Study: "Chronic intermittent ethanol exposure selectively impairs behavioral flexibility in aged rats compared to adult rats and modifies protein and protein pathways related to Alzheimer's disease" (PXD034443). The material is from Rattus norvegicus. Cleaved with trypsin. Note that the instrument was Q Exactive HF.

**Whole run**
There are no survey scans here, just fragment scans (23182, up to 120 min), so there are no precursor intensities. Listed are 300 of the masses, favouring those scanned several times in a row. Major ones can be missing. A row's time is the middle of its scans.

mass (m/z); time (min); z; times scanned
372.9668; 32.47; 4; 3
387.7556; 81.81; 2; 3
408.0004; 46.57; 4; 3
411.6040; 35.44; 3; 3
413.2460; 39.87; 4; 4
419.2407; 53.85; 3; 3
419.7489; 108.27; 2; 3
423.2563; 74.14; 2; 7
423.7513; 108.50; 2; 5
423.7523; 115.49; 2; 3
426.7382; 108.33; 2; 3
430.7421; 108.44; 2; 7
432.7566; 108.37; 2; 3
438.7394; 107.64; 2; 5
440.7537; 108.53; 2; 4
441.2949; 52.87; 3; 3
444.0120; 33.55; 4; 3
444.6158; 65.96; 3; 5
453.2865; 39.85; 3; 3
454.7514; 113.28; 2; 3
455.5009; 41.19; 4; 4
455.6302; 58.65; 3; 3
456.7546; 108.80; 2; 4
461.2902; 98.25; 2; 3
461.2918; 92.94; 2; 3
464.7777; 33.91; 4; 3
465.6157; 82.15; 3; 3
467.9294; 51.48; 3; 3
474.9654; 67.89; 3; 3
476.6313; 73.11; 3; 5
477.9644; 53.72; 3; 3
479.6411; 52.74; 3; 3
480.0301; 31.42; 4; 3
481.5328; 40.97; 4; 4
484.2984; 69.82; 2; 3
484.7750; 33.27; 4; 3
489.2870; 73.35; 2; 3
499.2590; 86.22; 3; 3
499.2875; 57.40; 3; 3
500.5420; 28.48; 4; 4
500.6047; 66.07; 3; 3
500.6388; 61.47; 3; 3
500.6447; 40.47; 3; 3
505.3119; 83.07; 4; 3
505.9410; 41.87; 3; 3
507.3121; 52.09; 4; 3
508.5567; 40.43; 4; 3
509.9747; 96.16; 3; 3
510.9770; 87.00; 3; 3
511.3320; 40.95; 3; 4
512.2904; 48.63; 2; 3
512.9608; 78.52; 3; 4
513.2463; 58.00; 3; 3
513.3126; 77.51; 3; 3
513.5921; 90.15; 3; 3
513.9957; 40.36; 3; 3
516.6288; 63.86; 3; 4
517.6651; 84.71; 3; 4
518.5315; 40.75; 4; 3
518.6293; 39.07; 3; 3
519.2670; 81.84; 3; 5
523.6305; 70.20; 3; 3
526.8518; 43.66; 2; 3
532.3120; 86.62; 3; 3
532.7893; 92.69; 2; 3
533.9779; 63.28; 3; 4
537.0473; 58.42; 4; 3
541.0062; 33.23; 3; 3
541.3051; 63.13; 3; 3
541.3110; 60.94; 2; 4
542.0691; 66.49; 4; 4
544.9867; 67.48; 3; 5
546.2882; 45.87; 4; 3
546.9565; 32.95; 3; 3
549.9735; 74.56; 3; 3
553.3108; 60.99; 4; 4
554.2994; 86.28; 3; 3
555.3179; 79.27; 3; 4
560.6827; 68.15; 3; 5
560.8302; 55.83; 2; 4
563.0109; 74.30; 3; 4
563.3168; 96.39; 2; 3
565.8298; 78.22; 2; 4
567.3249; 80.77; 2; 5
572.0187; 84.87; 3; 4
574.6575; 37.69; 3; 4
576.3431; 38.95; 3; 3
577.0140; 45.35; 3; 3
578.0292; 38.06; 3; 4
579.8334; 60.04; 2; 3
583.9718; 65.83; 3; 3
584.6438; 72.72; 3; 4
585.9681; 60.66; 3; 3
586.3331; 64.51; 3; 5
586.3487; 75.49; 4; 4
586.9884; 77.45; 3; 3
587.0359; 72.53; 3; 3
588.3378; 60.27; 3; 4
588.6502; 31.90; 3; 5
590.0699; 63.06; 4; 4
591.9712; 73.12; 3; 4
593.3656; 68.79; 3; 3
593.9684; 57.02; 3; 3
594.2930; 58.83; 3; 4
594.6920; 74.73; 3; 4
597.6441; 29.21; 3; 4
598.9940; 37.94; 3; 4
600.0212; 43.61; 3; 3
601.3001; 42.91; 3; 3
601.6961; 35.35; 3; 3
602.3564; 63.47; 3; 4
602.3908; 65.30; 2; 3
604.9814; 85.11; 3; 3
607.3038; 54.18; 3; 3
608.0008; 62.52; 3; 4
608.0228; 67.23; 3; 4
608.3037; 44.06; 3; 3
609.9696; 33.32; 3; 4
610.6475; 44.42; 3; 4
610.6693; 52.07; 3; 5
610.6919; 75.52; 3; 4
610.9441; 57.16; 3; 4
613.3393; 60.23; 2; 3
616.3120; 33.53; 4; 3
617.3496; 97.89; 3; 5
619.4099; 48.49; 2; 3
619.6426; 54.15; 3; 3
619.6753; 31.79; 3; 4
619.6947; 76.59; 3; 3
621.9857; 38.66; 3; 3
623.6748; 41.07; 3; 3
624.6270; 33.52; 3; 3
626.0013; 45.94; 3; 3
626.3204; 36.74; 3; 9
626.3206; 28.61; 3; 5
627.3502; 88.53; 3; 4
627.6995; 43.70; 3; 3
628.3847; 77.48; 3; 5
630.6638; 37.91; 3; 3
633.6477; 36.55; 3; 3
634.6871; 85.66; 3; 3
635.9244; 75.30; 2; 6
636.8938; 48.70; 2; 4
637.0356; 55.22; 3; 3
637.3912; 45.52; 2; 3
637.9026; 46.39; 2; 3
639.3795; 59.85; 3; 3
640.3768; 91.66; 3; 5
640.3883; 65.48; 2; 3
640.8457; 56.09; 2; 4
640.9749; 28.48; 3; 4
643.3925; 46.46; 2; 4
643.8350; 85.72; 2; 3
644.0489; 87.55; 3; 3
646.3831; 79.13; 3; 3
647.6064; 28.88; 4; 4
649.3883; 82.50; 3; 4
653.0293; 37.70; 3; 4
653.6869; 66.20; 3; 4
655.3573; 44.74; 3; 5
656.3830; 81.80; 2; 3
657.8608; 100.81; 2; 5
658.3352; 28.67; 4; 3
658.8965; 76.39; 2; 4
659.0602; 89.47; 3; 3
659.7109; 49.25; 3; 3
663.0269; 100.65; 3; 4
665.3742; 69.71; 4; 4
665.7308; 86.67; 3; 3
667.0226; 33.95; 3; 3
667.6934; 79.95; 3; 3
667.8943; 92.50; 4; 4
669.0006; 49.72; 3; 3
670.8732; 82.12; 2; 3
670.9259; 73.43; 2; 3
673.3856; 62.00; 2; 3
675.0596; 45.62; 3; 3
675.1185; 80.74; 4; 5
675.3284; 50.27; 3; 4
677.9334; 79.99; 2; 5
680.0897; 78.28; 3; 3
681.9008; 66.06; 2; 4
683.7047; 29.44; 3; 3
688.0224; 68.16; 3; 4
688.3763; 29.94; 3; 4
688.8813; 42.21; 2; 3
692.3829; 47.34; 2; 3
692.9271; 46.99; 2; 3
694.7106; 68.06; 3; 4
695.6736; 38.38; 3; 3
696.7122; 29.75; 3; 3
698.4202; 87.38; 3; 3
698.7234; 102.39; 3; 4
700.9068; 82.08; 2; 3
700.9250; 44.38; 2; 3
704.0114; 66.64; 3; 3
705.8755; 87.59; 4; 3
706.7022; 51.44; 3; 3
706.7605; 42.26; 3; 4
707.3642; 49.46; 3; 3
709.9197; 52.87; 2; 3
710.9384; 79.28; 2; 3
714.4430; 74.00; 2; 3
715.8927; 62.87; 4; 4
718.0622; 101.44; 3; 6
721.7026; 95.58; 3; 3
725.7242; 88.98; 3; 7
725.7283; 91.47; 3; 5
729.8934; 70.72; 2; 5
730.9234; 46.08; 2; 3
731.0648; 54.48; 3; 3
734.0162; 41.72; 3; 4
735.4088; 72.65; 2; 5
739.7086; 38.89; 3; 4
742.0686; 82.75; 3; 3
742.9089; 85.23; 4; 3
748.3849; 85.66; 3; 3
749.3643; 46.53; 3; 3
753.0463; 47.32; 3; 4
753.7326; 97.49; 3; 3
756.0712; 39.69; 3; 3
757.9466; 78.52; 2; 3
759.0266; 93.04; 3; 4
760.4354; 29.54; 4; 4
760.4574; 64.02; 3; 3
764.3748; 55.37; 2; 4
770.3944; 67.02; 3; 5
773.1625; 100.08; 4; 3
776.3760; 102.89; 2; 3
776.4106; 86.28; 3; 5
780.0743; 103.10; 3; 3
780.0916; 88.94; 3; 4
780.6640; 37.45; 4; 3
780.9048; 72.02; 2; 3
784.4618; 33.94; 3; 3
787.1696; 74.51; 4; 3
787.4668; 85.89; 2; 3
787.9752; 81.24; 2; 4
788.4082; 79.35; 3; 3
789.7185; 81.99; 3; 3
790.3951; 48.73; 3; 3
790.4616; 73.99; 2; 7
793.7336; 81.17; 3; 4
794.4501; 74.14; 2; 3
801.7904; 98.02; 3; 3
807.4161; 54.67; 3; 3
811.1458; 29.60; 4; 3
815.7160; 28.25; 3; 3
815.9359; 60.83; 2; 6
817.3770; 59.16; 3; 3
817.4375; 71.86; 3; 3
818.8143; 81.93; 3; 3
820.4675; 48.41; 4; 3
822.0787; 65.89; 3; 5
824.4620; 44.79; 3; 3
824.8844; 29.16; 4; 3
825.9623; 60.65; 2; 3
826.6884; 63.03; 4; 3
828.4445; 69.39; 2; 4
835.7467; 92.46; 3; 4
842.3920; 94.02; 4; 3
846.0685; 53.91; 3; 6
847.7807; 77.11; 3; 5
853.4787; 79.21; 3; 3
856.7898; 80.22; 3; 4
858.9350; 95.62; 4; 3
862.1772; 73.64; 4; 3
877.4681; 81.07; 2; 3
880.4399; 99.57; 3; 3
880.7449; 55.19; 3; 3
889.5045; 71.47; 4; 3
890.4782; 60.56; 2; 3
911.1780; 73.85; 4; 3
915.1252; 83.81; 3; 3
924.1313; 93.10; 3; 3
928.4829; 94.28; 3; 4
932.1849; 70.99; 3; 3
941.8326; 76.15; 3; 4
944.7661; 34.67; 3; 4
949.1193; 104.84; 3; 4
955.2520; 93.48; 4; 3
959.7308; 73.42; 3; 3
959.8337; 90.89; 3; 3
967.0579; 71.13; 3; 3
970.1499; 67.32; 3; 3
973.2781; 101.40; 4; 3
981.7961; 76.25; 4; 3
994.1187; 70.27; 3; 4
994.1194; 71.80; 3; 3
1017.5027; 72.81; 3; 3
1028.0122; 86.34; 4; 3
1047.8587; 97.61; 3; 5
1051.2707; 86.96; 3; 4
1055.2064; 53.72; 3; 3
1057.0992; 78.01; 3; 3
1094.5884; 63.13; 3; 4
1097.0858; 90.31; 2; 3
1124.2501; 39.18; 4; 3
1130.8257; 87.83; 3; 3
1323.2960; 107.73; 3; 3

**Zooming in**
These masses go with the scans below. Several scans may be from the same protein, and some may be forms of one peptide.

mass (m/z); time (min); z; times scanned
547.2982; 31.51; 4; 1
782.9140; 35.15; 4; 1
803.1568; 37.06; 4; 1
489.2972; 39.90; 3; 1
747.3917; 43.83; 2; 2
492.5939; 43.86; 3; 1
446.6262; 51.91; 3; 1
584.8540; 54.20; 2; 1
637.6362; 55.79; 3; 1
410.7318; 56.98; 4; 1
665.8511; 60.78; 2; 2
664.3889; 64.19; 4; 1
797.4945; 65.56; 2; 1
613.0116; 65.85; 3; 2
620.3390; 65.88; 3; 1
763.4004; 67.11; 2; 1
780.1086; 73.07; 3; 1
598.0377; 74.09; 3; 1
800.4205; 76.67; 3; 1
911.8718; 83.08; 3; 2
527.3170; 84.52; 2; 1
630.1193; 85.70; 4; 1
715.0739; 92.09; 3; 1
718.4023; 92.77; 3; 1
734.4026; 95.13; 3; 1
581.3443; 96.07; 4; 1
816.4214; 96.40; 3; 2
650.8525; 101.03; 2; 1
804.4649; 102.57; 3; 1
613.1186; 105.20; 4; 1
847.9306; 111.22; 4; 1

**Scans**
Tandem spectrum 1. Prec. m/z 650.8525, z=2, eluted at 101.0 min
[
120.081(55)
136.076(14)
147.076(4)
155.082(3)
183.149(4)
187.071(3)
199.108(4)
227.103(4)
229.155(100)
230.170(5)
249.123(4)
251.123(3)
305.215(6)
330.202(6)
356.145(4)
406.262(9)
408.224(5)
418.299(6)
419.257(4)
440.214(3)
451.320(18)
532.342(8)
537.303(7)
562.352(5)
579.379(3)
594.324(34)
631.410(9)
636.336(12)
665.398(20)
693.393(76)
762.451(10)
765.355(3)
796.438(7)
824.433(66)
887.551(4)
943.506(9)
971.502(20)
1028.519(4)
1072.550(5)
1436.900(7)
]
Matched peaks: {"229.155": "y2", "330.202": "y3", "406.262": "b1", "537.303": "b2", "594.324": "b3", "693.393": "b4", "824.433": "b5", "971.502": "b6", "1072.550": "b7", "665.398": "a4", "796.438": "a5", "943.506": "a6", "199.108": "internal TP", "249.123": "internal FT", "120.081": "imm. F", "305.215": "intact tag"}
Match: [TMTpro]-TMGVMFTPL [0.99]
Source protein: Eukaryotic translation initiation factor 3 subunit F (Eif3f, D4AC36)

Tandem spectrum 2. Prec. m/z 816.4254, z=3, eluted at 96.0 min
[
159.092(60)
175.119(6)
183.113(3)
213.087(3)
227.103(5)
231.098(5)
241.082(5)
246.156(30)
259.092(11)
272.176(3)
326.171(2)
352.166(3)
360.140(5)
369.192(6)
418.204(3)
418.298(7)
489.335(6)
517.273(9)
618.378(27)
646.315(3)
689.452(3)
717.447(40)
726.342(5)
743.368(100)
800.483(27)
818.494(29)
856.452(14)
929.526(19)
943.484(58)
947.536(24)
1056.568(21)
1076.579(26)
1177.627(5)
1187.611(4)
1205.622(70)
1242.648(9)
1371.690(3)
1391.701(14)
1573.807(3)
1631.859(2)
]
Matched peaks: {"175.119": "y1", "246.156": "y2", "418.204": "y4", "517.273": "y5", "646.315": "y6", "743.368": "y7", "856.452": "y8", "943.484": "y9", "1056.568": "y10", "1242.648": "y11", "1371.690": "y12", "418.298": "b1", "489.335": "b2", "618.378": "b3", "717.447": "b4", "818.494": "b5", "947.536": "b6", "1076.579": "b7", "1205.622": "b8", "1391.701": "b9", "726.342": "y7-NH3", "800.483": "b5-H2O", "929.526": "b6-H2O", "1187.611": "b8-H2O", "1573.807": "b11-H2O", "689.452": "a4", "1177.627": "a8", "213.087": "internal TE-H2O", "227.103": "internal PE", "231.098": "internal TE", "241.082": "internal EE-H2O", "259.092": "internal EE", "326.171": "internal PEV", "360.140": "internal TEE", "159.092": "imm. W"}
Match: [TMTpro]-LAEVTEEEWLSIPEVGDAR [0.99]
Source protein: Pre-mRNA-processing factor 6 (Prpf6, A1A5S1)

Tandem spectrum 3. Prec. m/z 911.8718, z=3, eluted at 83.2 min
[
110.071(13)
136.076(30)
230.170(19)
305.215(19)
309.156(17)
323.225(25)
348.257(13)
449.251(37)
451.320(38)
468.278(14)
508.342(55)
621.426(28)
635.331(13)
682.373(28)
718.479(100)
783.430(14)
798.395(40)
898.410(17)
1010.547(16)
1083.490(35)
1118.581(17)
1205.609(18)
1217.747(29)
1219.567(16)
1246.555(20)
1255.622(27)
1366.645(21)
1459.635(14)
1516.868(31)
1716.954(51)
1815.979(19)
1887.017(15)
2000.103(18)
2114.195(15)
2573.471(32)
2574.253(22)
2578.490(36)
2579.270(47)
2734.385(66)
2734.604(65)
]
Matched peaks: {"451.320": "y1", "508.342": "y2", "621.426": "y3", "1217.747": "y9", "468.278": "b1", "682.373": "b3", "1516.868": "b8", "1815.979": "b11", "1887.017": "b12", "2000.103": "b13", "136.076": "imm. Y", "305.215": "intact tag"}
Match: [TMTpro]-YVDTPFGK[TMTpro]PSDALILGK[TMTpro] [0.99]
Source protein: S-methyl-5'-thioadenosine phosphorylase (Mtap, Q7TP15)

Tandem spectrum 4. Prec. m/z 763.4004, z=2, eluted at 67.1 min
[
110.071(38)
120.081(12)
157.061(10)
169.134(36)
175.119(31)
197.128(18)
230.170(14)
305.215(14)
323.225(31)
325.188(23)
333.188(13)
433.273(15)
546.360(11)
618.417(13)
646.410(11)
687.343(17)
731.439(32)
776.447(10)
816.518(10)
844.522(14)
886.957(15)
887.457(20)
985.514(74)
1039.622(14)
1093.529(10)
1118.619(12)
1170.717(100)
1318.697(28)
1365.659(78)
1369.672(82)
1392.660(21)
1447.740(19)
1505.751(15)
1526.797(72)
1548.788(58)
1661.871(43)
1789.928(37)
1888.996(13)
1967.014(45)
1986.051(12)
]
Matched peaks: {"175.119": "y1", "1093.529": "y9", "433.273": "b1", "305.215": "intact tag"}
Match: [TMTpro]-QMAMQIAWSR [0.60]; or [TMTpro]-QSRTNGRSC[Carbamidomethyl]R [0.10]
More than one sequence is compatible with the scan.
Source protein: Plasminogen receptor (KT) (Plgrkt, D4ACN8), if the peptide is right

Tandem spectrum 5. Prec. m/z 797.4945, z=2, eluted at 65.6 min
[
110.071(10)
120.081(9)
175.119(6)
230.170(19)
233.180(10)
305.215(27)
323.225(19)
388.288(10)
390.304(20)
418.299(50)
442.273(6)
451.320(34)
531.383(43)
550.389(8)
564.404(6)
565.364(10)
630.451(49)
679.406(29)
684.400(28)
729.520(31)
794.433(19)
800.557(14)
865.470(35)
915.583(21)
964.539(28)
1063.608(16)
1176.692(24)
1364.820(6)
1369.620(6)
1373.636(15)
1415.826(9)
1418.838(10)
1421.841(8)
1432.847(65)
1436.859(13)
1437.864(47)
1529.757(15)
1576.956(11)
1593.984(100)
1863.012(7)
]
Matched peaks: {"451.320": "y1", "565.364": "y2", "679.406": "y3", "794.433": "y4", "865.470": "y5", "964.539": "y6", "1063.608": "y7", "1176.692": "y8", "418.299": "b1", "531.383": "b2", "630.451": "b3", "729.520": "b4", "800.557": "b5", "915.583": "b6", "390.304": "a1", "1593.984": "p", "305.215": "intact tag"}
Match: [TMTpro]-ILVVADNNK[TMTpro] [0.99]
Source protein: Plastin 1 (Pls1, A0A0G2QC04)

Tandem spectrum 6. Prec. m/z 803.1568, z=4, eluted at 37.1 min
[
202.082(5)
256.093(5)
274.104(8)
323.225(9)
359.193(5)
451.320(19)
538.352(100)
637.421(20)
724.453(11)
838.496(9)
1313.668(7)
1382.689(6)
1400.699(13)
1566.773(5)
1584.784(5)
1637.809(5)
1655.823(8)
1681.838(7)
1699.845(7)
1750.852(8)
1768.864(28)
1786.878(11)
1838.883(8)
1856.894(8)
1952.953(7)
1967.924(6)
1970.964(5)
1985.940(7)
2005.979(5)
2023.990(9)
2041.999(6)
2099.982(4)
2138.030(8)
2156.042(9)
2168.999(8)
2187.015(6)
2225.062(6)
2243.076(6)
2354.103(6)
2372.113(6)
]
Matched peaks: {"451.320": "y1", "538.352": "y2", "637.421": "y3", "724.453": "y4", "838.496": "y5", "1699.845": "b13", "1786.878": "b14", "1970.964": "b16", "2041.999": "b17", "2156.042": "b18", "2243.076": "b19", "2372.113": "b20", "1681.838": "b13-H2O", "1768.864": "b14-H2O", "1952.953": "b16-H2O", "2023.990": "b17-H2O", "2138.030": "b18-H2O", "2225.062": "b19-H2O", "2354.103": "b20-H2O", "202.082": "internal NS"}
Match: [TMTpro]-ESGLPEEHSSLTQSPSANSENSVSK[TMTpro] [0.90]
Source protein: LIM and calponin homology domains 1 (Limch1, A0A8I5XVC5)

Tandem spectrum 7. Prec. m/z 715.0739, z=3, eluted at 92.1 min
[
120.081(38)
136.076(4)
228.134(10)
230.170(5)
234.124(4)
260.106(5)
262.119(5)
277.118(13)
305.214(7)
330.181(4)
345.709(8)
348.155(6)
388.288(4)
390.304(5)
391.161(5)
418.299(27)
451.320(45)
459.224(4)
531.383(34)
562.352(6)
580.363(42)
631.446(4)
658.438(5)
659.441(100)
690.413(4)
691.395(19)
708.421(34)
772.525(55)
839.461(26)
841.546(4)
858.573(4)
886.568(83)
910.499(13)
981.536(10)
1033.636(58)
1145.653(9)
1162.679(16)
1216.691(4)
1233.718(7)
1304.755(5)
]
Matched peaks: {"451.320": "y1", "580.363": "y2", "708.421": "y3", "839.461": "y4", "910.499": "y5", "981.536": "y6", "418.299": "b1", "531.383": "b2", "659.441": "b3", "772.525": "b4", "886.568": "b5", "1033.636": "b6", "1162.679": "b7", "1233.718": "b8", "1304.755": "b9", "562.352": "y2-H2O", "690.413": "y3-H2O", "691.395": "y3-NH3", "345.709": "y3-H2O^2", "1145.653": "b7-NH3", "1216.691": "b8-NH3", "390.304": "a1", "631.446": "a3", "858.573": "a5", "228.134": "internal LN", "234.124": "internal NF-CO", "260.106": "internal MQ", "262.119": "internal NF", "277.118": "internal FE", "348.155": "internal FEA", "391.161": "internal NFE", "120.081": "imm. F", "305.214": "intact tag"}
Match: [TMTpro]-ILQLNFEAAMQEK[TMTpro] [0.99]
Source protein: Dedicator of cytokinesis 9 (Dock9, F1LSM8)

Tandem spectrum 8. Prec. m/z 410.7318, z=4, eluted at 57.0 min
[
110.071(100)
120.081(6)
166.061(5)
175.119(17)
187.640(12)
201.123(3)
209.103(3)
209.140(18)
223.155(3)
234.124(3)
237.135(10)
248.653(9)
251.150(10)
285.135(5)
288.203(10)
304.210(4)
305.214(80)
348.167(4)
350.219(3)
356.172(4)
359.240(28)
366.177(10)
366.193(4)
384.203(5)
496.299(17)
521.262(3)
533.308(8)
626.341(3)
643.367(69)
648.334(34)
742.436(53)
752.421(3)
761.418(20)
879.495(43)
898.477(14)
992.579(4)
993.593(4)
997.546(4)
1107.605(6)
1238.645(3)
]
Matched peaks: {"175.119": "y1", "288.203": "y2", "359.240": "y3", "496.299": "y4", "248.653": "y4^2", "643.367": "y5", "742.436": "y6", "879.495": "y7", "992.579": "y8", "1107.605": "y9", "1238.645": "y10", "533.308": "b2", "648.334": "b3", "761.418": "b4", "898.477": "b5", "997.546": "b6", "626.341": "y5-NH3", "209.103": "internal HA", "209.140": "internal HV-CO", "223.155": "internal LH-CO", "237.135": "internal HV", "251.150": "internal LH", "285.135": "internal FH", "350.219": "internal LHV", "356.172": "internal FHA", "366.177": "internal DLH", "384.203": "internal HVF", "521.262": "internal HVFH", "110.071": "imm. H", "120.081": "imm. F", "305.214": "intact tag"}
Match: [TMTpro]-PMDLHVFHALR [0.99]
Source protein: Prolow-density lipoprotein receptor-related protein 1 (Lrp1, G3V928)

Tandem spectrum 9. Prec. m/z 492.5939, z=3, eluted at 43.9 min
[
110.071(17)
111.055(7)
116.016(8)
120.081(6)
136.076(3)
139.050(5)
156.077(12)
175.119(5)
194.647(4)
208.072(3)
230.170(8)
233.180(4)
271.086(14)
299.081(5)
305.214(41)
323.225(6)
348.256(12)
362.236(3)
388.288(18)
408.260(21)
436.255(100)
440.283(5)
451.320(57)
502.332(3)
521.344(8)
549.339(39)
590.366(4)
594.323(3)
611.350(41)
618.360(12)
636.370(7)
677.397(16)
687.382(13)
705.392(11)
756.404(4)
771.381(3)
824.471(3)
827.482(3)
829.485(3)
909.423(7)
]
Matched peaks: {"451.320": "y1", "611.350": "y2", "771.381": "y3", "436.255": "b1", "549.339": "b2", "636.370": "b3", "705.392": "b4", "594.323": "y2-NH3", "909.423": "y5-H2O", "618.360": "b3-H2O", "687.382": "b4-H2O", "408.260": "a1", "521.344": "a2", "677.397": "a4", "305.214": "intact tag"}
Match: [TMTpro]-MLSS[Dehydrated]C[Carbamidomethyl]C[Carbamidomethyl]K[TMTpro] [0.85]; or [TMTpro]-MLS[Dehydrated]SC[Carbamidomethyl]C[Carbamidomethyl]K[TMTpro] [0.05]
The doubt is over which residue is modified.
Source protein: Syntaxin-binding protein 1 (Stxbp1, P61765)

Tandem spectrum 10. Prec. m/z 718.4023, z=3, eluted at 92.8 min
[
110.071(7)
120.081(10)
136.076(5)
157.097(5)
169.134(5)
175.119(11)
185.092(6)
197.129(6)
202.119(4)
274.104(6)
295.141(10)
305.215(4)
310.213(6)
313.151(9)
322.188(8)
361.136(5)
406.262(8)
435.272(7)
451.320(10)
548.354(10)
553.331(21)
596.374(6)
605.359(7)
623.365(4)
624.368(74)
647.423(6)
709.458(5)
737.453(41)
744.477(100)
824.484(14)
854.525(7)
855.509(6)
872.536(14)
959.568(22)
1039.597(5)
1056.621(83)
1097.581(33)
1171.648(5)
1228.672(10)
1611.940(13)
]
Matched peaks: {"175.119": "y1", "322.188": "y2", "435.272": "y3", "548.354": "y4", "647.423": "y5", "744.477": "y6", "872.536": "y7", "959.568": "y8", "1056.621": "y9", "1171.648": "y10", "1228.672": "y11", "406.262": "b1", "553.331": "b2", "624.368": "b3", "737.453": "b4", "824.484": "b5", "1097.581": "b8", "855.509": "y7-NH3", "1039.597": "y9-NH3", "596.374": "a3", "709.458": "a4", "157.097": "internal PS-CO", "169.134": "internal PV-CO", "185.092": "internal PS", "197.129": "internal PV", "274.104": "internal TGD", "295.141": "internal PSQ-H2O", "310.213": "internal PVL", "313.151": "internal PSQ", "361.136": "internal STGD", "120.081": "imm. F", "305.215": "intact tag"}
Match: [TMTpro]-TFALSTGDPSQPVLLFR [0.99]
Source protein: Inosine triphosphate pyrophosphatase (Itpa, D3ZW55)

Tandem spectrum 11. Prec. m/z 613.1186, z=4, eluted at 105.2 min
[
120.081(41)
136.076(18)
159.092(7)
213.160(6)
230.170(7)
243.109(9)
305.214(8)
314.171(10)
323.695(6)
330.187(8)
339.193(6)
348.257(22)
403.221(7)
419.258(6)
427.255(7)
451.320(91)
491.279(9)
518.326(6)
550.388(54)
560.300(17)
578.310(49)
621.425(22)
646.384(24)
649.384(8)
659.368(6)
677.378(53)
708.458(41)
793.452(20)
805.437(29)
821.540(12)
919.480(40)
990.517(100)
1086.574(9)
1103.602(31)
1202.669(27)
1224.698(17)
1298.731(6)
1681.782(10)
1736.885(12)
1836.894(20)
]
Matched peaks: {"451.320": "y1", "550.388": "y2", "621.425": "y3", "708.458": "y4", "821.540": "y5", "491.279": "b2", "578.310": "b3", "677.378": "b4", "805.437": "b5", "919.480": "b6", "990.517": "b7", "1103.602": "b8", "1202.669": "b9", "560.300": "b3-H2O", "659.368": "b4-H2O", "1086.574": "b8-NH3", "1298.731": "b10-NH3", "649.384": "a4", "213.160": "internal LV", "243.109": "internal QN", "314.171": "internal LAE", "427.255": "internal LAEL", "305.214": "intact tag"}
Match: [TMTpro]-GESVQNALVLAELLSAVK[TMTpro] [0.99]
Source protein: Transmembrane protein 87A (Predicted) (Tmem87a, A6HPI7)

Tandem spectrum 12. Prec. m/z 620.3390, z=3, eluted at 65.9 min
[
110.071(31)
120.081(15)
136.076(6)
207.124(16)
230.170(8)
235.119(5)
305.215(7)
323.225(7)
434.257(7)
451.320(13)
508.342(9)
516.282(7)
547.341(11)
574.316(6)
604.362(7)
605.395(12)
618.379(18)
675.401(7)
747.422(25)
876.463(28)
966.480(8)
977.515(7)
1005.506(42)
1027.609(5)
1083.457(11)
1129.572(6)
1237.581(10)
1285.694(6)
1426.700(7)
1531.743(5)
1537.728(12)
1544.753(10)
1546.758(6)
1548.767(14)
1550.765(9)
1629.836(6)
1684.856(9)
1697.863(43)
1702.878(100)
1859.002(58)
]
Matched peaks: {"451.320": "y1", "508.342": "y2", "1027.609": "y7", "1285.694": "y9", "574.316": "b3", "1859.002": "p", "305.215": "intact tag"}
Match: [TMTpro]-GPDEEAVVDLGK[TMTpro] plus a sodium ion in place of a proton (+21.982 Da), site not determined [0.40]
Source protein: Sodium bicarbonate cotransporter 3 (Slc4a7, Q9R1N3), if the peptide is right

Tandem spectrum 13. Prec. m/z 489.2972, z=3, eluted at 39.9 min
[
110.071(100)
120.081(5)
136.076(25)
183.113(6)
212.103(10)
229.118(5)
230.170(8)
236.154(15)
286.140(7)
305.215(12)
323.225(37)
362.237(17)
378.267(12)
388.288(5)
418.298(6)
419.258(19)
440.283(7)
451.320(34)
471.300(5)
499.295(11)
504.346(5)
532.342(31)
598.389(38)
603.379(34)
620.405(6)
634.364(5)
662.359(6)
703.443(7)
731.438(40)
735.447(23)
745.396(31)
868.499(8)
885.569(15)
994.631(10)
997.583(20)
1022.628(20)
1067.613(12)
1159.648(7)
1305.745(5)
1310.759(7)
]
Matched peaks: {"451.320": "y1", "598.389": "y2", "735.447": "y3", "419.258": "b1", "532.342": "b2", "603.379": "b3", "731.438": "b4", "868.499": "b5", "504.346": "a2", "703.443": "a4", "110.071": "imm. H", "120.081": "imm. F", "305.215": "intact tag"}
Match: [TMTpro]-NLAQHFK[TMTpro] [0.99]
Source protein: Breast cancer anti-estrogen resistance protein 3 homolog (Bcar3, D3ZAZ5)

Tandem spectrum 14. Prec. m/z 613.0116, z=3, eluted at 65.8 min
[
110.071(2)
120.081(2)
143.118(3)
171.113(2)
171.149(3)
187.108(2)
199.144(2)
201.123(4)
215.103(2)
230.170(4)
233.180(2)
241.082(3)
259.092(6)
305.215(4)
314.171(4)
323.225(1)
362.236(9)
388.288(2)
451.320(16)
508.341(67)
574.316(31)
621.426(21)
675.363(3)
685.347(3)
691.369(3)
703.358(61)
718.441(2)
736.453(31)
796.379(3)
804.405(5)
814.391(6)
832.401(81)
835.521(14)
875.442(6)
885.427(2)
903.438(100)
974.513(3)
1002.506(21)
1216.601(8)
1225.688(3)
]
Matched peaks: {"451.320": "y1", "508.341": "y2", "621.426": "y3", "736.453": "y4", "835.521": "y5", "362.236": "b1", "574.316": "b3", "703.358": "b4", "832.401": "b5", "903.438": "b6", "1002.506": "b7", "1216.601": "b9", "718.441": "y4-H2O", "685.347": "b4-H2O", "814.391": "b5-H2O", "885.427": "b6-H2O", "675.363": "a4", "804.405": "a5", "875.442": "a6", "974.513": "a7", "143.118": "internal AV-CO", "171.113": "internal AV", "171.149": "internal VV-CO", "187.108": "internal VD-CO", "199.144": "internal VV", "215.103": "internal VD", "241.082": "internal EE-H2O", "259.092": "internal EE", "314.171": "internal VVD", "305.215": "intact tag"}
Match: [TMTpro]-GPDEEAVVDLGK[TMTpro] [0.99]
Source protein: Sodium bicarbonate cotransporter 3 (Slc4a7, Q9R1N3)

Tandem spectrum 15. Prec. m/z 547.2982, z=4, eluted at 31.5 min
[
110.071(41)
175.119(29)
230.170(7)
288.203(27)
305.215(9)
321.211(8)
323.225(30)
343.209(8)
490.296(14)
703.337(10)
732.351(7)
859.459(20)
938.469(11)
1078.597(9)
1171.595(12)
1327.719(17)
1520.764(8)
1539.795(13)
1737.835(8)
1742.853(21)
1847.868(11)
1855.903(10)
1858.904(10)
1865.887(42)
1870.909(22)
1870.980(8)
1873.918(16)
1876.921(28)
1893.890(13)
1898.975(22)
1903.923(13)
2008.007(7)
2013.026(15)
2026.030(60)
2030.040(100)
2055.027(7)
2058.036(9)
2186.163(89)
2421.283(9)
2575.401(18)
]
Matched peaks: {"175.119": "y1", "288.203": "y2", "732.351": "y6", "1327.719": "y8", "1539.795": "y10", "859.459": "b5", "1898.975": "b11", "1870.980": "a11", "2186.163": "p", "305.215": "intact tag"}
Match: [TMTpro]-GERPDYK[TMTpro]GEEELR [0.90]
Source protein: Serine/arginine repetitive matrix 2 (Srrm2, A0A8I6A2Y2)

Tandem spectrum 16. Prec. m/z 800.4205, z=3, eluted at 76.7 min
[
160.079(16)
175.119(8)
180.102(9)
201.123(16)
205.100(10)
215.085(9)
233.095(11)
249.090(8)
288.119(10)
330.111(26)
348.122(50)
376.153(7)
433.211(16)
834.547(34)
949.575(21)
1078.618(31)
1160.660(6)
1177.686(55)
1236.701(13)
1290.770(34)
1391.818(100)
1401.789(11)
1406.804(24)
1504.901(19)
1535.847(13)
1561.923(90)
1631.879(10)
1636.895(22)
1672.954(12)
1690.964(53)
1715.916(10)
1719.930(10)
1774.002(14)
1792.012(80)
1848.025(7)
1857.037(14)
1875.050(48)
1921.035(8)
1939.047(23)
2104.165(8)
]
Matched peaks: {"175.119": "y1", "834.547": "y4", "949.575": "y5", "1078.618": "y6", "1177.686": "y7", "1290.770": "y8", "1391.818": "y9", "1504.901": "y10", "1561.923": "y11", "1690.964": "y12", "1792.012": "y13", "1939.047": "y14", "233.095": "b2", "348.122": "b3", "1160.660": "y7-NH3", "1672.954": "y12-H2O", "1774.002": "y13-H2O", "1875.050": "y14-CH4SO", "1921.035": "y14-H2O", "215.085": "b2-H2O", "330.111": "b3-H2O", "205.100": "a2", "249.090": "internal M[Oxidation]T", "288.119": "internal TEG", "376.153": "internal DIM[Oxidation]"}
Match: MTDIM[Oxidation]TEGITIVEDINK[TMTpro]R [0.99]
Source protein: Syntaxin-binding protein 1 (Stxbp1, P61765)

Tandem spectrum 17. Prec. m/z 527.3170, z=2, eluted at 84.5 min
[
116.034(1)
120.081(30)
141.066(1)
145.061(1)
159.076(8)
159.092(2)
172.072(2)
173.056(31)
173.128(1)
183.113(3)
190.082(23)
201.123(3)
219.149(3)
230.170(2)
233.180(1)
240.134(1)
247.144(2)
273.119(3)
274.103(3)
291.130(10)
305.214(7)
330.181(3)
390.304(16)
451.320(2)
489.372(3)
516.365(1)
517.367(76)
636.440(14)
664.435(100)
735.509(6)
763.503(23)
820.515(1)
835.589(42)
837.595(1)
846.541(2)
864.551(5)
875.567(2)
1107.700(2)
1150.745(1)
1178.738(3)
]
Matched peaks: {"190.082": "y2", "291.130": "y3", "517.367": "b2", "664.435": "b3", "763.503": "b4", "864.551": "b5", "116.034": "y1-NH3", "172.072": "y2-H2O", "173.056": "y2-NH3", "273.119": "y3-H2O", "274.103": "y3-NH3", "846.541": "b5-H2O", "390.304": "a1", "489.372": "a2", "636.440": "a3", "735.509": "a4", "141.066": "internal TG-H2O", "159.076": "internal TG", "173.128": "internal VT-CO", "183.113": "internal VT-H2O", "201.123": "internal VT", "219.149": "internal VF-CO", "247.144": "internal VF", "120.081": "imm. F", "305.214": "intact tag"}
Match: [TMTpro]-IVFVTGN [0.90]
Source protein: Inosine triphosphate pyrophosphatase (Itpa, D3ZW55)

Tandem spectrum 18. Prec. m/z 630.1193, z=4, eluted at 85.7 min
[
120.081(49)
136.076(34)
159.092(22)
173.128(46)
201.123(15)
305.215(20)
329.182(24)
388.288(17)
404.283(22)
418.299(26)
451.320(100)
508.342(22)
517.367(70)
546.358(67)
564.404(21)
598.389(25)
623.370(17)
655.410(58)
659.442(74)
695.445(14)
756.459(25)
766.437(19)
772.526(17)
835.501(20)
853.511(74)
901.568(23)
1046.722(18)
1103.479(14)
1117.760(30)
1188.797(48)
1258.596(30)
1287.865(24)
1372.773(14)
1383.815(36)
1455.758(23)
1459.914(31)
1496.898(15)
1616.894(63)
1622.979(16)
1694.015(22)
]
Matched peaks: {"1383.815": "b6", "1496.898": "b7", "120.081": "imm. F", "136.076": "imm. Y", "305.215": "intact tag"}
Match: [TMTpro]-K[TMTpro]LQEFELPYVSVTSLR [0.60]
Source protein: Sorting nexin-17 (Snx17, Q6AYS6), if the peptide is right

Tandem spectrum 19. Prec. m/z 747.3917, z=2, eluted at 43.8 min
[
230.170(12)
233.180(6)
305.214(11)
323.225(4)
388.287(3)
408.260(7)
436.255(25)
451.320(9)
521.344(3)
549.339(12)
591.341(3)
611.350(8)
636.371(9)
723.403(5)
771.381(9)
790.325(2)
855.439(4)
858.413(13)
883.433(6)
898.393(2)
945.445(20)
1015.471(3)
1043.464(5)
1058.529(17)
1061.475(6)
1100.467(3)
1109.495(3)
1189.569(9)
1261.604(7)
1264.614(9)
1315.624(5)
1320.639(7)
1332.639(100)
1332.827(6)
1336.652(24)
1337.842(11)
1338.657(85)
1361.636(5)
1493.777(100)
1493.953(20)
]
Compared with scan 9, the neutral mass is about 18.01 Da heavier. Shared peaks include that scan's b1, b2, b3, y1, y2 and y3. Shifted by that mass: that scan's b4 to 723.403.
Matched peaks: {"451.320": "y1", "611.350": "y2", "771.381": "y3", "858.413": "y4", "945.445": "y5", "1058.529": "y6", "436.255": "b1", "549.339": "b2", "636.371": "b3", "723.403": "b4", "883.433": "b5", "1043.464": "b6", "408.260": "a1", "521.344": "a2", "855.439": "a5", "1015.471": "a6", "1493.777": "p", "305.214": "intact tag"}
Match: [TMTpro]-MLSSC[Carbamidomethyl]C[Carbamidomethyl]K[TMTpro] [0.99]
Source protein: Syntaxin-binding protein 1 (Stxbp1, P61765)

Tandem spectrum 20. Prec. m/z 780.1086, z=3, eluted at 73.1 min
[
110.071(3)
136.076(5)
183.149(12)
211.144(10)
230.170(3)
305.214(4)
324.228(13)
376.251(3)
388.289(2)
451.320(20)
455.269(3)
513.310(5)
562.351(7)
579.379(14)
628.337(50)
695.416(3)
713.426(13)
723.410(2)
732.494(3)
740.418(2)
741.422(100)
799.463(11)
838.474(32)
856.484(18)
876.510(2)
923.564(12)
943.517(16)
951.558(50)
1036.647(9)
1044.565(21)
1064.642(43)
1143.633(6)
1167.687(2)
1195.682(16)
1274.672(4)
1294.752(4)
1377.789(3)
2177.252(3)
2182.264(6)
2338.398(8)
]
Matched peaks: {"451.320": "y1", "579.379": "y2", "799.463": "y4", "856.484": "y5", "943.517": "y6", "1044.565": "y7", "1143.633": "y8", "1274.672": "y9", "376.251": "b1", "513.310": "b2", "628.337": "b3", "741.422": "b4", "838.474": "b5", "951.558": "b6", "1064.642": "b7", "1195.682": "b8", "1294.752": "b9", "562.351": "y2-NH3", "723.410": "b4-H2O", "1377.789": "b10-H2O", "713.426": "a4", "923.564": "a6", "1036.647": "a7", "1167.687": "a8", "183.149": "internal IP-CO", "211.144": "internal IP", "324.228": "internal IPI", "455.269": "internal PILM", "110.071": "imm. H", "136.076": "imm. Y", "305.214": "intact tag"}
Match: [TMTpro]-AHDIPILMVTSGGYQK[TMTpro] [0.99]
Source protein: Histone deacetylase 11 (Hdac11, A0ABK0KYX2)

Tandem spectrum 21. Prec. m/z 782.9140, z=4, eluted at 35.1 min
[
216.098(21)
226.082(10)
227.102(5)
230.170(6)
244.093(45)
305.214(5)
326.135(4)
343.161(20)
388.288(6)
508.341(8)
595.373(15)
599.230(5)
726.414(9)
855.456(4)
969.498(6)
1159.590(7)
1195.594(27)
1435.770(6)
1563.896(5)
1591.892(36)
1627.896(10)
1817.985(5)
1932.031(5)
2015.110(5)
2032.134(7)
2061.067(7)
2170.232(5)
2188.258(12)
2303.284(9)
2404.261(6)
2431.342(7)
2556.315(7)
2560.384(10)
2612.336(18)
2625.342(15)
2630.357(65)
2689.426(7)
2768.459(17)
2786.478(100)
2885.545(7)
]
Matched peaks: {"508.341": "y2", "595.373": "y3", "726.414": "y4", "855.456": "y5", "969.498": "y6", "1195.594": "y8", "1627.896": "y9", "2188.258": "y11", "2303.284": "y12", "2431.342": "y13", "2560.384": "y14", "2689.426": "y15", "2786.478": "y16", "2885.545": "y17", "244.093": "b2", "343.161": "b3", "2170.232": "y11-H2O", "2768.459": "y16-H2O", "226.082": "b2-H2O", "326.135": "b3-NH3", "216.098": "a2", "227.102": "internal PE", "599.230": "internal PEEQD", "305.214": "intact tag"}
Match: NEVPEEQDQK[TMTpro]K[TMTpro]PENEMSGK[TMTpro] [0.99]
Source protein: LIM and calponin homology domains 1 (Limch1, A0A8I5XVC5)

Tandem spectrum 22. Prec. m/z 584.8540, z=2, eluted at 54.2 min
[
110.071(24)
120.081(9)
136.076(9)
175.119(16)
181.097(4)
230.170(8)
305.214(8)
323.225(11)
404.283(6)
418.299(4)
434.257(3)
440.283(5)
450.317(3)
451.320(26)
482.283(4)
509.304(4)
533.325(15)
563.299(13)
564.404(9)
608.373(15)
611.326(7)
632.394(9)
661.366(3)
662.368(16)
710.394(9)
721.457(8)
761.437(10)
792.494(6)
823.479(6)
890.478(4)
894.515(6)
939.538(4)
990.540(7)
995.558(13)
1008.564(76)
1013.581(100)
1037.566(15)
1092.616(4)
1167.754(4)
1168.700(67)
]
Matched peaks: {"175.119": "y1", "509.304": "b2", "608.373": "b3", "721.457": "b4", "792.494": "b5", "1168.700": "p", "120.081": "imm. F", "305.214": "intact tag"}
Match: [TMTpro]-GFVIATTR [0.90]
Source protein: Vacuolar protein sorting-associated protein 18 homolog (Vps18, F7F0E9)

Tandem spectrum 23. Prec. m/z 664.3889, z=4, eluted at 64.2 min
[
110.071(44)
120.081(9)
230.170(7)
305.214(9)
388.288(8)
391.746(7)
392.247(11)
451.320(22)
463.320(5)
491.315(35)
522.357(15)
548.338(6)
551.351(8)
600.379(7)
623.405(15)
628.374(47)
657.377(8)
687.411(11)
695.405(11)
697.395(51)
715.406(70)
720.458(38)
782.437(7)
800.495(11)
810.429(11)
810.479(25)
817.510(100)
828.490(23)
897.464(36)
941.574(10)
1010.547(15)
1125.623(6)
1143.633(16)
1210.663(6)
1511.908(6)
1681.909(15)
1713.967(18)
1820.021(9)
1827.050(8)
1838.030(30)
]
Matched peaks: {"451.320": "y1", "522.357": "y2", "623.405": "y3", "720.458": "y4", "817.510": "y5", "1511.908": "y8", "1713.967": "y10", "1827.050": "y11", "392.247": "b1", "491.315": "b2", "628.374": "b3", "715.406": "b4", "828.490": "b5", "941.574": "b6", "1143.633": "b8", "1838.030": "b11", "697.395": "b4-H2O", "810.479": "b5-H2O", "1125.623": "b8-H2O", "1820.021": "b11-H2O", "463.320": "a2", "600.379": "a3", "687.411": "a4", "800.495": "a5", "548.338": "internal K[TMTpro]D", "695.405": "internal DFK[TMTpro]", "782.437": "internal SDFK[TMTpro]", "810.429": "internal DFK[TMTpro]D", "110.071": "imm. H", "120.081": "imm. F", "305.214": "intact tag"}
Match: [TMTpro]-SVHSLISDFK[TMTpro]DPPTAK[TMTpro] [0.99]
Source protein: Syntaxin-binding protein 1 (Stxbp1, P61765)

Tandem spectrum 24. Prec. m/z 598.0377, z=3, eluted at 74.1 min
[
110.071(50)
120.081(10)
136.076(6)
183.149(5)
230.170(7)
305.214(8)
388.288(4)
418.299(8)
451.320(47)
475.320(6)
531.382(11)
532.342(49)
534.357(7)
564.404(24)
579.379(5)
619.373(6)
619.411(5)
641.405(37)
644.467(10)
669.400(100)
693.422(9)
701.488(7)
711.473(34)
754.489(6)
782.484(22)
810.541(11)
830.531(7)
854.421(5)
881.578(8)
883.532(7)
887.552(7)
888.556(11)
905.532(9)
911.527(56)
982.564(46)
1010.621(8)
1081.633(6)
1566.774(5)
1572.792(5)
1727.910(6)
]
Matched peaks: {"451.320": "y1", "564.404": "y2", "711.473": "y3", "810.541": "y4", "881.578": "y5", "1010.621": "y6", "475.320": "b2", "532.342": "b3", "669.400": "b4", "782.484": "b5", "911.527": "b6", "982.564": "b7", "1081.633": "b8", "641.405": "a4", "754.489": "a5", "883.532": "a6", "110.071": "imm. H", "120.081": "imm. F", "305.214": "intact tag"}
Match: [TMTpro]-GIGHIEAVFLK[TMTpro] [0.98]
Source protein: Potassium channel subfamily K member 4 (Kcnk4, G3V8V5)

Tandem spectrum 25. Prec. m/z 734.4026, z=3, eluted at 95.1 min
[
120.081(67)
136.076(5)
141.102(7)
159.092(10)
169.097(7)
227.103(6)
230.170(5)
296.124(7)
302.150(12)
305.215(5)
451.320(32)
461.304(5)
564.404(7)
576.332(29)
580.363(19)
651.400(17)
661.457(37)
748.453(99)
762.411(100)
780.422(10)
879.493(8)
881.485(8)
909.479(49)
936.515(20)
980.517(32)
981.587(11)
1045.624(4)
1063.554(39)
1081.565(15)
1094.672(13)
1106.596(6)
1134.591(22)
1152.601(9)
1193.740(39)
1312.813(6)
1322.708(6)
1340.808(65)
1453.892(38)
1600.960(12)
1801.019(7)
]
Matched peaks: {"451.320": "y1", "580.363": "y2", "651.400": "y3", "748.453": "y4", "879.493": "y5", "936.515": "y6", "461.304": "b2", "576.332": "b3", "762.411": "b4", "909.479": "b5", "980.517": "b6", "1081.565": "b7", "1152.601": "b8", "1322.708": "b10", "1063.554": "b7-H2O", "1134.591": "b8-H2O", "881.485": "a5", "141.102": "internal PA-CO", "169.097": "internal PA", "120.081": "imm. F", "159.092": "imm. W", "305.215": "intact tag"}
Match: [TMTpro]-GVDWFATAIGMPAEK[TMTpro] [0.99]
Source protein: Major facilitator superfamily domain containing 10 (Mfsd10, D3ZD83)

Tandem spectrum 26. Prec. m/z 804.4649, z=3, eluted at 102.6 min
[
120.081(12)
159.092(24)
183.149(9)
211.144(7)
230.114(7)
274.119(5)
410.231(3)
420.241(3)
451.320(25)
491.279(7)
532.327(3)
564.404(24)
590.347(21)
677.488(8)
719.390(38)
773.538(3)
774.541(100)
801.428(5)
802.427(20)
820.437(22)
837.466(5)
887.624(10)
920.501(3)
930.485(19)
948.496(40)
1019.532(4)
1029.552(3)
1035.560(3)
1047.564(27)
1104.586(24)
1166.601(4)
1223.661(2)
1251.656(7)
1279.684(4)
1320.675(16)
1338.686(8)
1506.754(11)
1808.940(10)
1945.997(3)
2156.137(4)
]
Matched peaks: {"451.320": "y1", "564.404": "y2", "677.488": "y3", "774.541": "y4", "887.624": "y5", "420.241": "b1", "491.279": "b2", "590.347": "b3", "719.390": "b4", "820.437": "b5", "948.496": "b6", "1047.564": "b7", "1104.586": "b8", "1251.656": "b9", "1338.686": "b10", "802.427": "b5-H2O", "930.485": "b6-H2O", "1029.552": "b7-H2O", "1320.675": "b10-H2O", "1506.754": "b11-H2O", "920.501": "a6", "1223.661": "a9", "183.149": "internal LP-CO", "211.144": "internal LP", "230.114": "internal TQ", "274.119": "internal SW", "120.081": "imm. F", "159.092": "imm. W"}
Match: [TMTpro]-DAVETQVGFSWLPLLK[TMTpro] [0.99]
Source protein: Dedicator of cytokinesis 9 (Dock9, F1LSM8)

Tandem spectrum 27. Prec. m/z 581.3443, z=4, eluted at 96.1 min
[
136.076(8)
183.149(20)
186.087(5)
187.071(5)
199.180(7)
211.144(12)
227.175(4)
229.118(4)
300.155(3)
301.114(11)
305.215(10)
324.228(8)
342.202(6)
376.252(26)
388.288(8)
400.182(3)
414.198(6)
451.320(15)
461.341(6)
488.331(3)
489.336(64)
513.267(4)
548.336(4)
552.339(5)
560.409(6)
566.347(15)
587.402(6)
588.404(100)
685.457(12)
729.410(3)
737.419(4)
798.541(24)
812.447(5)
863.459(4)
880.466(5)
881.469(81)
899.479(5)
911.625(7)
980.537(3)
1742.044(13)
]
Matched peaks: {"451.320": "y1", "566.347": "y2", "729.410": "y3", "812.447": "y4", "899.479": "y5", "376.252": "b1", "489.336": "b2", "588.404": "b3", "685.457": "b4", "798.541": "b5", "911.625": "b6", "548.336": "y2-H2O", "881.469": "y5-H2O", "980.537": "y6-H2O", "461.341": "a2", "560.409": "a3", "183.149": "internal PI-CO", "186.087": "internal AN", "187.071": "internal DA", "199.180": "internal IL-CO", "211.144": "internal PI", "227.175": "internal IL", "229.118": "internal LD", "300.155": "internal LDA", "301.114": "internal DAN", "324.228": "internal PIL", "342.202": "internal LLD", "400.182": "internal DANV", "414.198": "internal LDAN", "552.339": "internal PILLD", "136.076": "imm. Y", "305.215": "intact tag"}
Match: [TMTpro]-AIVPILLDANVST[Dehydrated]YDK[TMTpro] [0.80]; or [TMTpro]-AIVPILLDANVS[Dehydrated]TYDK[TMTpro] [0.05]
The doubt is over which residue is modified.
Source protein: Syntaxin-binding protein 1 (Stxbp1, P61765)

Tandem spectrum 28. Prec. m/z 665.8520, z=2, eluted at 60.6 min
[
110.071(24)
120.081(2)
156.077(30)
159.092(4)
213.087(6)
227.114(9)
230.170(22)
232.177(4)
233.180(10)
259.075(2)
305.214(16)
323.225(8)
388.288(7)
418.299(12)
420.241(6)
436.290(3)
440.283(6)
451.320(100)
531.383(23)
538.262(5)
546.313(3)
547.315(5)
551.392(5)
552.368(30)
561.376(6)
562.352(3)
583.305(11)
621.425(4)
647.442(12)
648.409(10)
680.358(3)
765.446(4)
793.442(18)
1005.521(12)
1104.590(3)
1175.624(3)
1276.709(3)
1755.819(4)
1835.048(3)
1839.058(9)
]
Matched peaks: {"156.077": "y1", "227.114": "y2", "538.262": "y5", "420.241": "b1", "583.305": "b2", "680.358": "b3", "793.442": "b4", "1005.521": "b6", "1104.590": "b7", "1175.624": "b8", "765.446": "a4", "110.071": "imm. H", "305.214": "intact tag"}
Match: [TMTpro]-DYPLPDVAH [0.99]
Source protein: Cytochrome c oxidase subunit 4 isoform 1, mitochondrial (Cox4i1, P10888)

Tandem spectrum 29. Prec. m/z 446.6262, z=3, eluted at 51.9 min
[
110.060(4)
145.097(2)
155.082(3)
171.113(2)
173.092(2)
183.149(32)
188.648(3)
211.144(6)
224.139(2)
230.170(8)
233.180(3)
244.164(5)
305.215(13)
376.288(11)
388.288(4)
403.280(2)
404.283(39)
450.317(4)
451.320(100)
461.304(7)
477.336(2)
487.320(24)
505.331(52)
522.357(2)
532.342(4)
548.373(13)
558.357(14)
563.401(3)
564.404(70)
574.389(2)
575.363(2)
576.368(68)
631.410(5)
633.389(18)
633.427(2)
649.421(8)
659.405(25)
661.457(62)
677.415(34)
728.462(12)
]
Matched peaks: {"451.320": "y1", "564.404": "y2", "661.457": "y3", "404.283": "b1", "505.331": "b2", "576.368": "b3", "677.415": "b4", "487.320": "b2-H2O", "558.357": "b3-H2O", "659.405": "b4-H2O", "376.288": "a1", "477.336": "a2", "548.373": "a3", "649.421": "a4", "145.097": "internal TA-CO", "155.082": "internal TA-H2O", "173.092": "internal TA", "183.149": "internal PL-CO", "211.144": "internal PL", "305.215": "intact tag"}
Match: [TMTpro]-VTATPLK[TMTpro] [0.99]
Source protein: Pre-rRNA-processing protein TSR2 homolog (Tsr2, A0A8I5ZLR7)

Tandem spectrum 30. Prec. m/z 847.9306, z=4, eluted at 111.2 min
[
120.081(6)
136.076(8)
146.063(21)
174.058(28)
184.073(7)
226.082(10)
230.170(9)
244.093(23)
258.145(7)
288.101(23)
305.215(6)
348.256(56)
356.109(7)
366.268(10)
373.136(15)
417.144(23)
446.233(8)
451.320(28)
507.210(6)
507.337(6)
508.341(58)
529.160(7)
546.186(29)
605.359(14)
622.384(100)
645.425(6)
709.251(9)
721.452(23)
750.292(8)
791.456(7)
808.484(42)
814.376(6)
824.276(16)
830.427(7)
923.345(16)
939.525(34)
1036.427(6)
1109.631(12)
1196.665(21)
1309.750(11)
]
Matched peaks: {"451.320": "y1", "508.341": "y2", "622.384": "y3", "721.452": "y4", "808.484": "y5", "939.525": "y6", "1109.631": "y8", "1196.665": "y9", "1309.750": "y10", "174.058": "b1", "288.101": "b2", "417.144": "b3", "546.186": "b4", "709.251": "b5", "824.276": "b6", "923.345": "b7", "1036.427": "b8", "605.359": "y3-NH3", "791.456": "y5-NH3", "529.160": "b4-NH3", "146.063": "a1", "226.082": "internal NE-H2O", "244.093": "internal NE", "258.145": "internal LSG", "373.136": "internal NEE", "507.210": "internal EYDV", "136.076": "imm. Y", "305.215": "intact tag"}
Match: [Acetyl]-MNEEYDVIVLGTGLTEC[Carbamidomethyl]ILSGIMSVNGK[TMTpro] [0.99]
Source protein: Rab GDP dissociation inhibitor beta (Gdi2, P50399)

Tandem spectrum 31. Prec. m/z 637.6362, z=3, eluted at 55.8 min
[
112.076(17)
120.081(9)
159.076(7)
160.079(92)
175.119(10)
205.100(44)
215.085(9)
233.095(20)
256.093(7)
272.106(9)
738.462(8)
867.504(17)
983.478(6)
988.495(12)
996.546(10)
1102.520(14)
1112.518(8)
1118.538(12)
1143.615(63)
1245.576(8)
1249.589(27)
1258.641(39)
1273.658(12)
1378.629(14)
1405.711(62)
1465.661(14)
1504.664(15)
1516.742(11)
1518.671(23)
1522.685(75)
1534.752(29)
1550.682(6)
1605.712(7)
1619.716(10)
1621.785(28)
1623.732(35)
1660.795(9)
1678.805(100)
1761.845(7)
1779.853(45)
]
Matched peaks: {"175.119": "y1", "738.462": "y3", "867.504": "y4", "996.546": "y5", "1143.615": "y6", "1258.641": "y7", "1405.711": "y8", "1534.752": "y9", "1621.785": "y10", "1678.805": "y11", "1779.853": "y12", "233.095": "b2", "1516.742": "y9-H2O", "1660.795": "y11-H2O", "1761.845": "y12-H2O", "215.085": "b2-H2O", "272.106": "b3-H2O", "205.100": "a2", "159.076": "internal TG", "120.081": "imm. F"}
Match: MTGSEFDFEEMK[TMTpro]R [0.99]
Source protein: Rab GDP dissociation inhibitor beta (Gdi2, P50399)

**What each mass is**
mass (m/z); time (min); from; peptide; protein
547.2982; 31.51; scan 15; [TMTpro]-GERPDYK[TMTpro]GEEELR; Srrm2
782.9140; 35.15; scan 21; NEVPEEQDQK[TMTpro]K[TMTpro]PENEMSGK[TMTpro]; Limch1
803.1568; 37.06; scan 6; [TMTpro]-ESGLPEEHSSLTQSPSANSENSVSK[TMTpro]; Limch1
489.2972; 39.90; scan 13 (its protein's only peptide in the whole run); [TMTpro]-NLAQHFK[TMTpro]; Bcar3 (rests on one peptide)
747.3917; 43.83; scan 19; [TMTpro]-MLSSC[Carbamidomethyl]C[Carbamidomethyl]K[TMTpro]; Stxbp1
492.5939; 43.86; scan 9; [TMTpro]-MLSS[Dehydrated]C[Carbamidomethyl]C[Carbamidomethyl]K[TMTpro] (site uncertain); Stxbp1
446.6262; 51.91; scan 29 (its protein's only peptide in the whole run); [TMTpro]-VTATPLK[TMTpro]; Tsr2 (rests on one peptide)
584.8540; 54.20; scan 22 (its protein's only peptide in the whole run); [TMTpro]-GFVIATTR; Vps18 (rests on one peptide)
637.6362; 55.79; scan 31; MTGSEFDFEEMK[TMTpro]R; Gdi2
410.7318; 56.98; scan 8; [TMTpro]-PMDLHVFHALR; Lrp1
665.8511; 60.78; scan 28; [TMTpro]-DYPLPDVAH; Cox4i1
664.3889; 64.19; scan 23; [TMTpro]-SVHSLISDFK[TMTpro]DPPTAK[TMTpro]; Stxbp1
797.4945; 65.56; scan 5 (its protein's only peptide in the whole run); [TMTpro]-ILVVADNNK[TMTpro]; Pls1 (rests on one peptide)
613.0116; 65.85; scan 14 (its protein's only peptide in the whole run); [TMTpro]-GPDEEAVVDLGK[TMTpro]; Slc4a7 (rests on one peptide)
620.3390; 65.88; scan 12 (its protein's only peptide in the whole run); [TMTpro]-GPDEEAVVDLGK[TMTpro] with a sodium ion in place of a proton (+21.982 Da); the site is not settled (only a guess); Slc4a7, if the peptide is right (rests on one peptide)
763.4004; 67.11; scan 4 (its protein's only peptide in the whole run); [TMTpro]-QMAMQIAWSR (uncertain); Plgrkt, if the peptide is right (rests on one peptide)
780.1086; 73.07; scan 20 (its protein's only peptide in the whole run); [TMTpro]-AHDIPILMVTSGGYQK[TMTpro]; Hdac11 (rests on one peptide)
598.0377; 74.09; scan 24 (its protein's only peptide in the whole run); [TMTpro]-GIGHIEAVFLK[TMTpro]; Kcnk4 (rests on one peptide)
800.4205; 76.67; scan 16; MTDIM[Oxidation]TEGITIVEDINK[TMTpro]R; Stxbp1
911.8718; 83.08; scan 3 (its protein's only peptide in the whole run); [TMTpro]-YVDTPFGK[TMTpro]PSDALILGK[TMTpro]; Mtap (rests on one peptide)
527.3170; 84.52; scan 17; [TMTpro]-IVFVTGN; Itpa
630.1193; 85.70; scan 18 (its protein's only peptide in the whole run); [TMTpro]-K[TMTpro]LQEFELPYVSVTSLR (uncertain); Snx17, if the peptide is right (rests on one peptide)
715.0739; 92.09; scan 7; [TMTpro]-ILQLNFEAAMQEK[TMTpro]; Dock9
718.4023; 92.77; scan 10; [TMTpro]-TFALSTGDPSQPVLLFR; Itpa
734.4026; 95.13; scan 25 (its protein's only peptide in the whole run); [TMTpro]-GVDWFATAIGMPAEK[TMTpro]; Mfsd10 (rests on one peptide)
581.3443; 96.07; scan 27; [TMTpro]-AIVPILLDANVST[Dehydrated]YDK[TMTpro] (site uncertain); Stxbp1
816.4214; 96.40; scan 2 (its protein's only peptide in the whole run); [TMTpro]-LAEVTEEEWLSIPEVGDAR; Prpf6 (rests on one peptide)
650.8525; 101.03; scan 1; [TMTpro]-TMGVMFTPL; Eif3f
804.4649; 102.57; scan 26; [TMTpro]-DAVETQVGFSWLPLLK[TMTpro]; Dock9
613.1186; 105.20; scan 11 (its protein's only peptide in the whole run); [TMTpro]-GESVQNALVLAELLSAVK[TMTpro]; Tmem87a (rests on one peptide)
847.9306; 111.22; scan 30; [Acetyl]-MNEEYDVIVLGTGLTEC[Carbamidomethyl]ILSGIMSVNGK[TMTpro]; Gdi2

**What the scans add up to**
- Scans 6 and 21: 2 peptides of LIM and calponin homology domains 1 (Limch1, A0A8I5XVC5). These scans cover residues 1138-1156 and 1363-1387 of its 1561 residues.
- Scans 7 and 26: 2 peptides of Dedicator of cytokinesis 9 (Dock9, F1LSM8). These scans cover residues 278-290 and 746-761 of its 2116 residues.
- Scans 9, 16, 19, 23 and 27: 4 peptides of Syntaxin-binding protein 1 (Stxbp1, P61765). These scans cover residues 40-64, 83-98 and 389-404 of its 594 residues.
- Scans 10 and 17: 2 peptides of Inosine triphosphate pyrophosphatase (Itpa, D3ZW55). These scans cover residues 10-16 and 117-133 of its 198 residues.
- Scans 30 and 31: 2 peptides of Rab GDP dissociation inhibitor beta (Gdi2, P50399). These scans cover residues 1-28 and 424-436 of its 445 residues.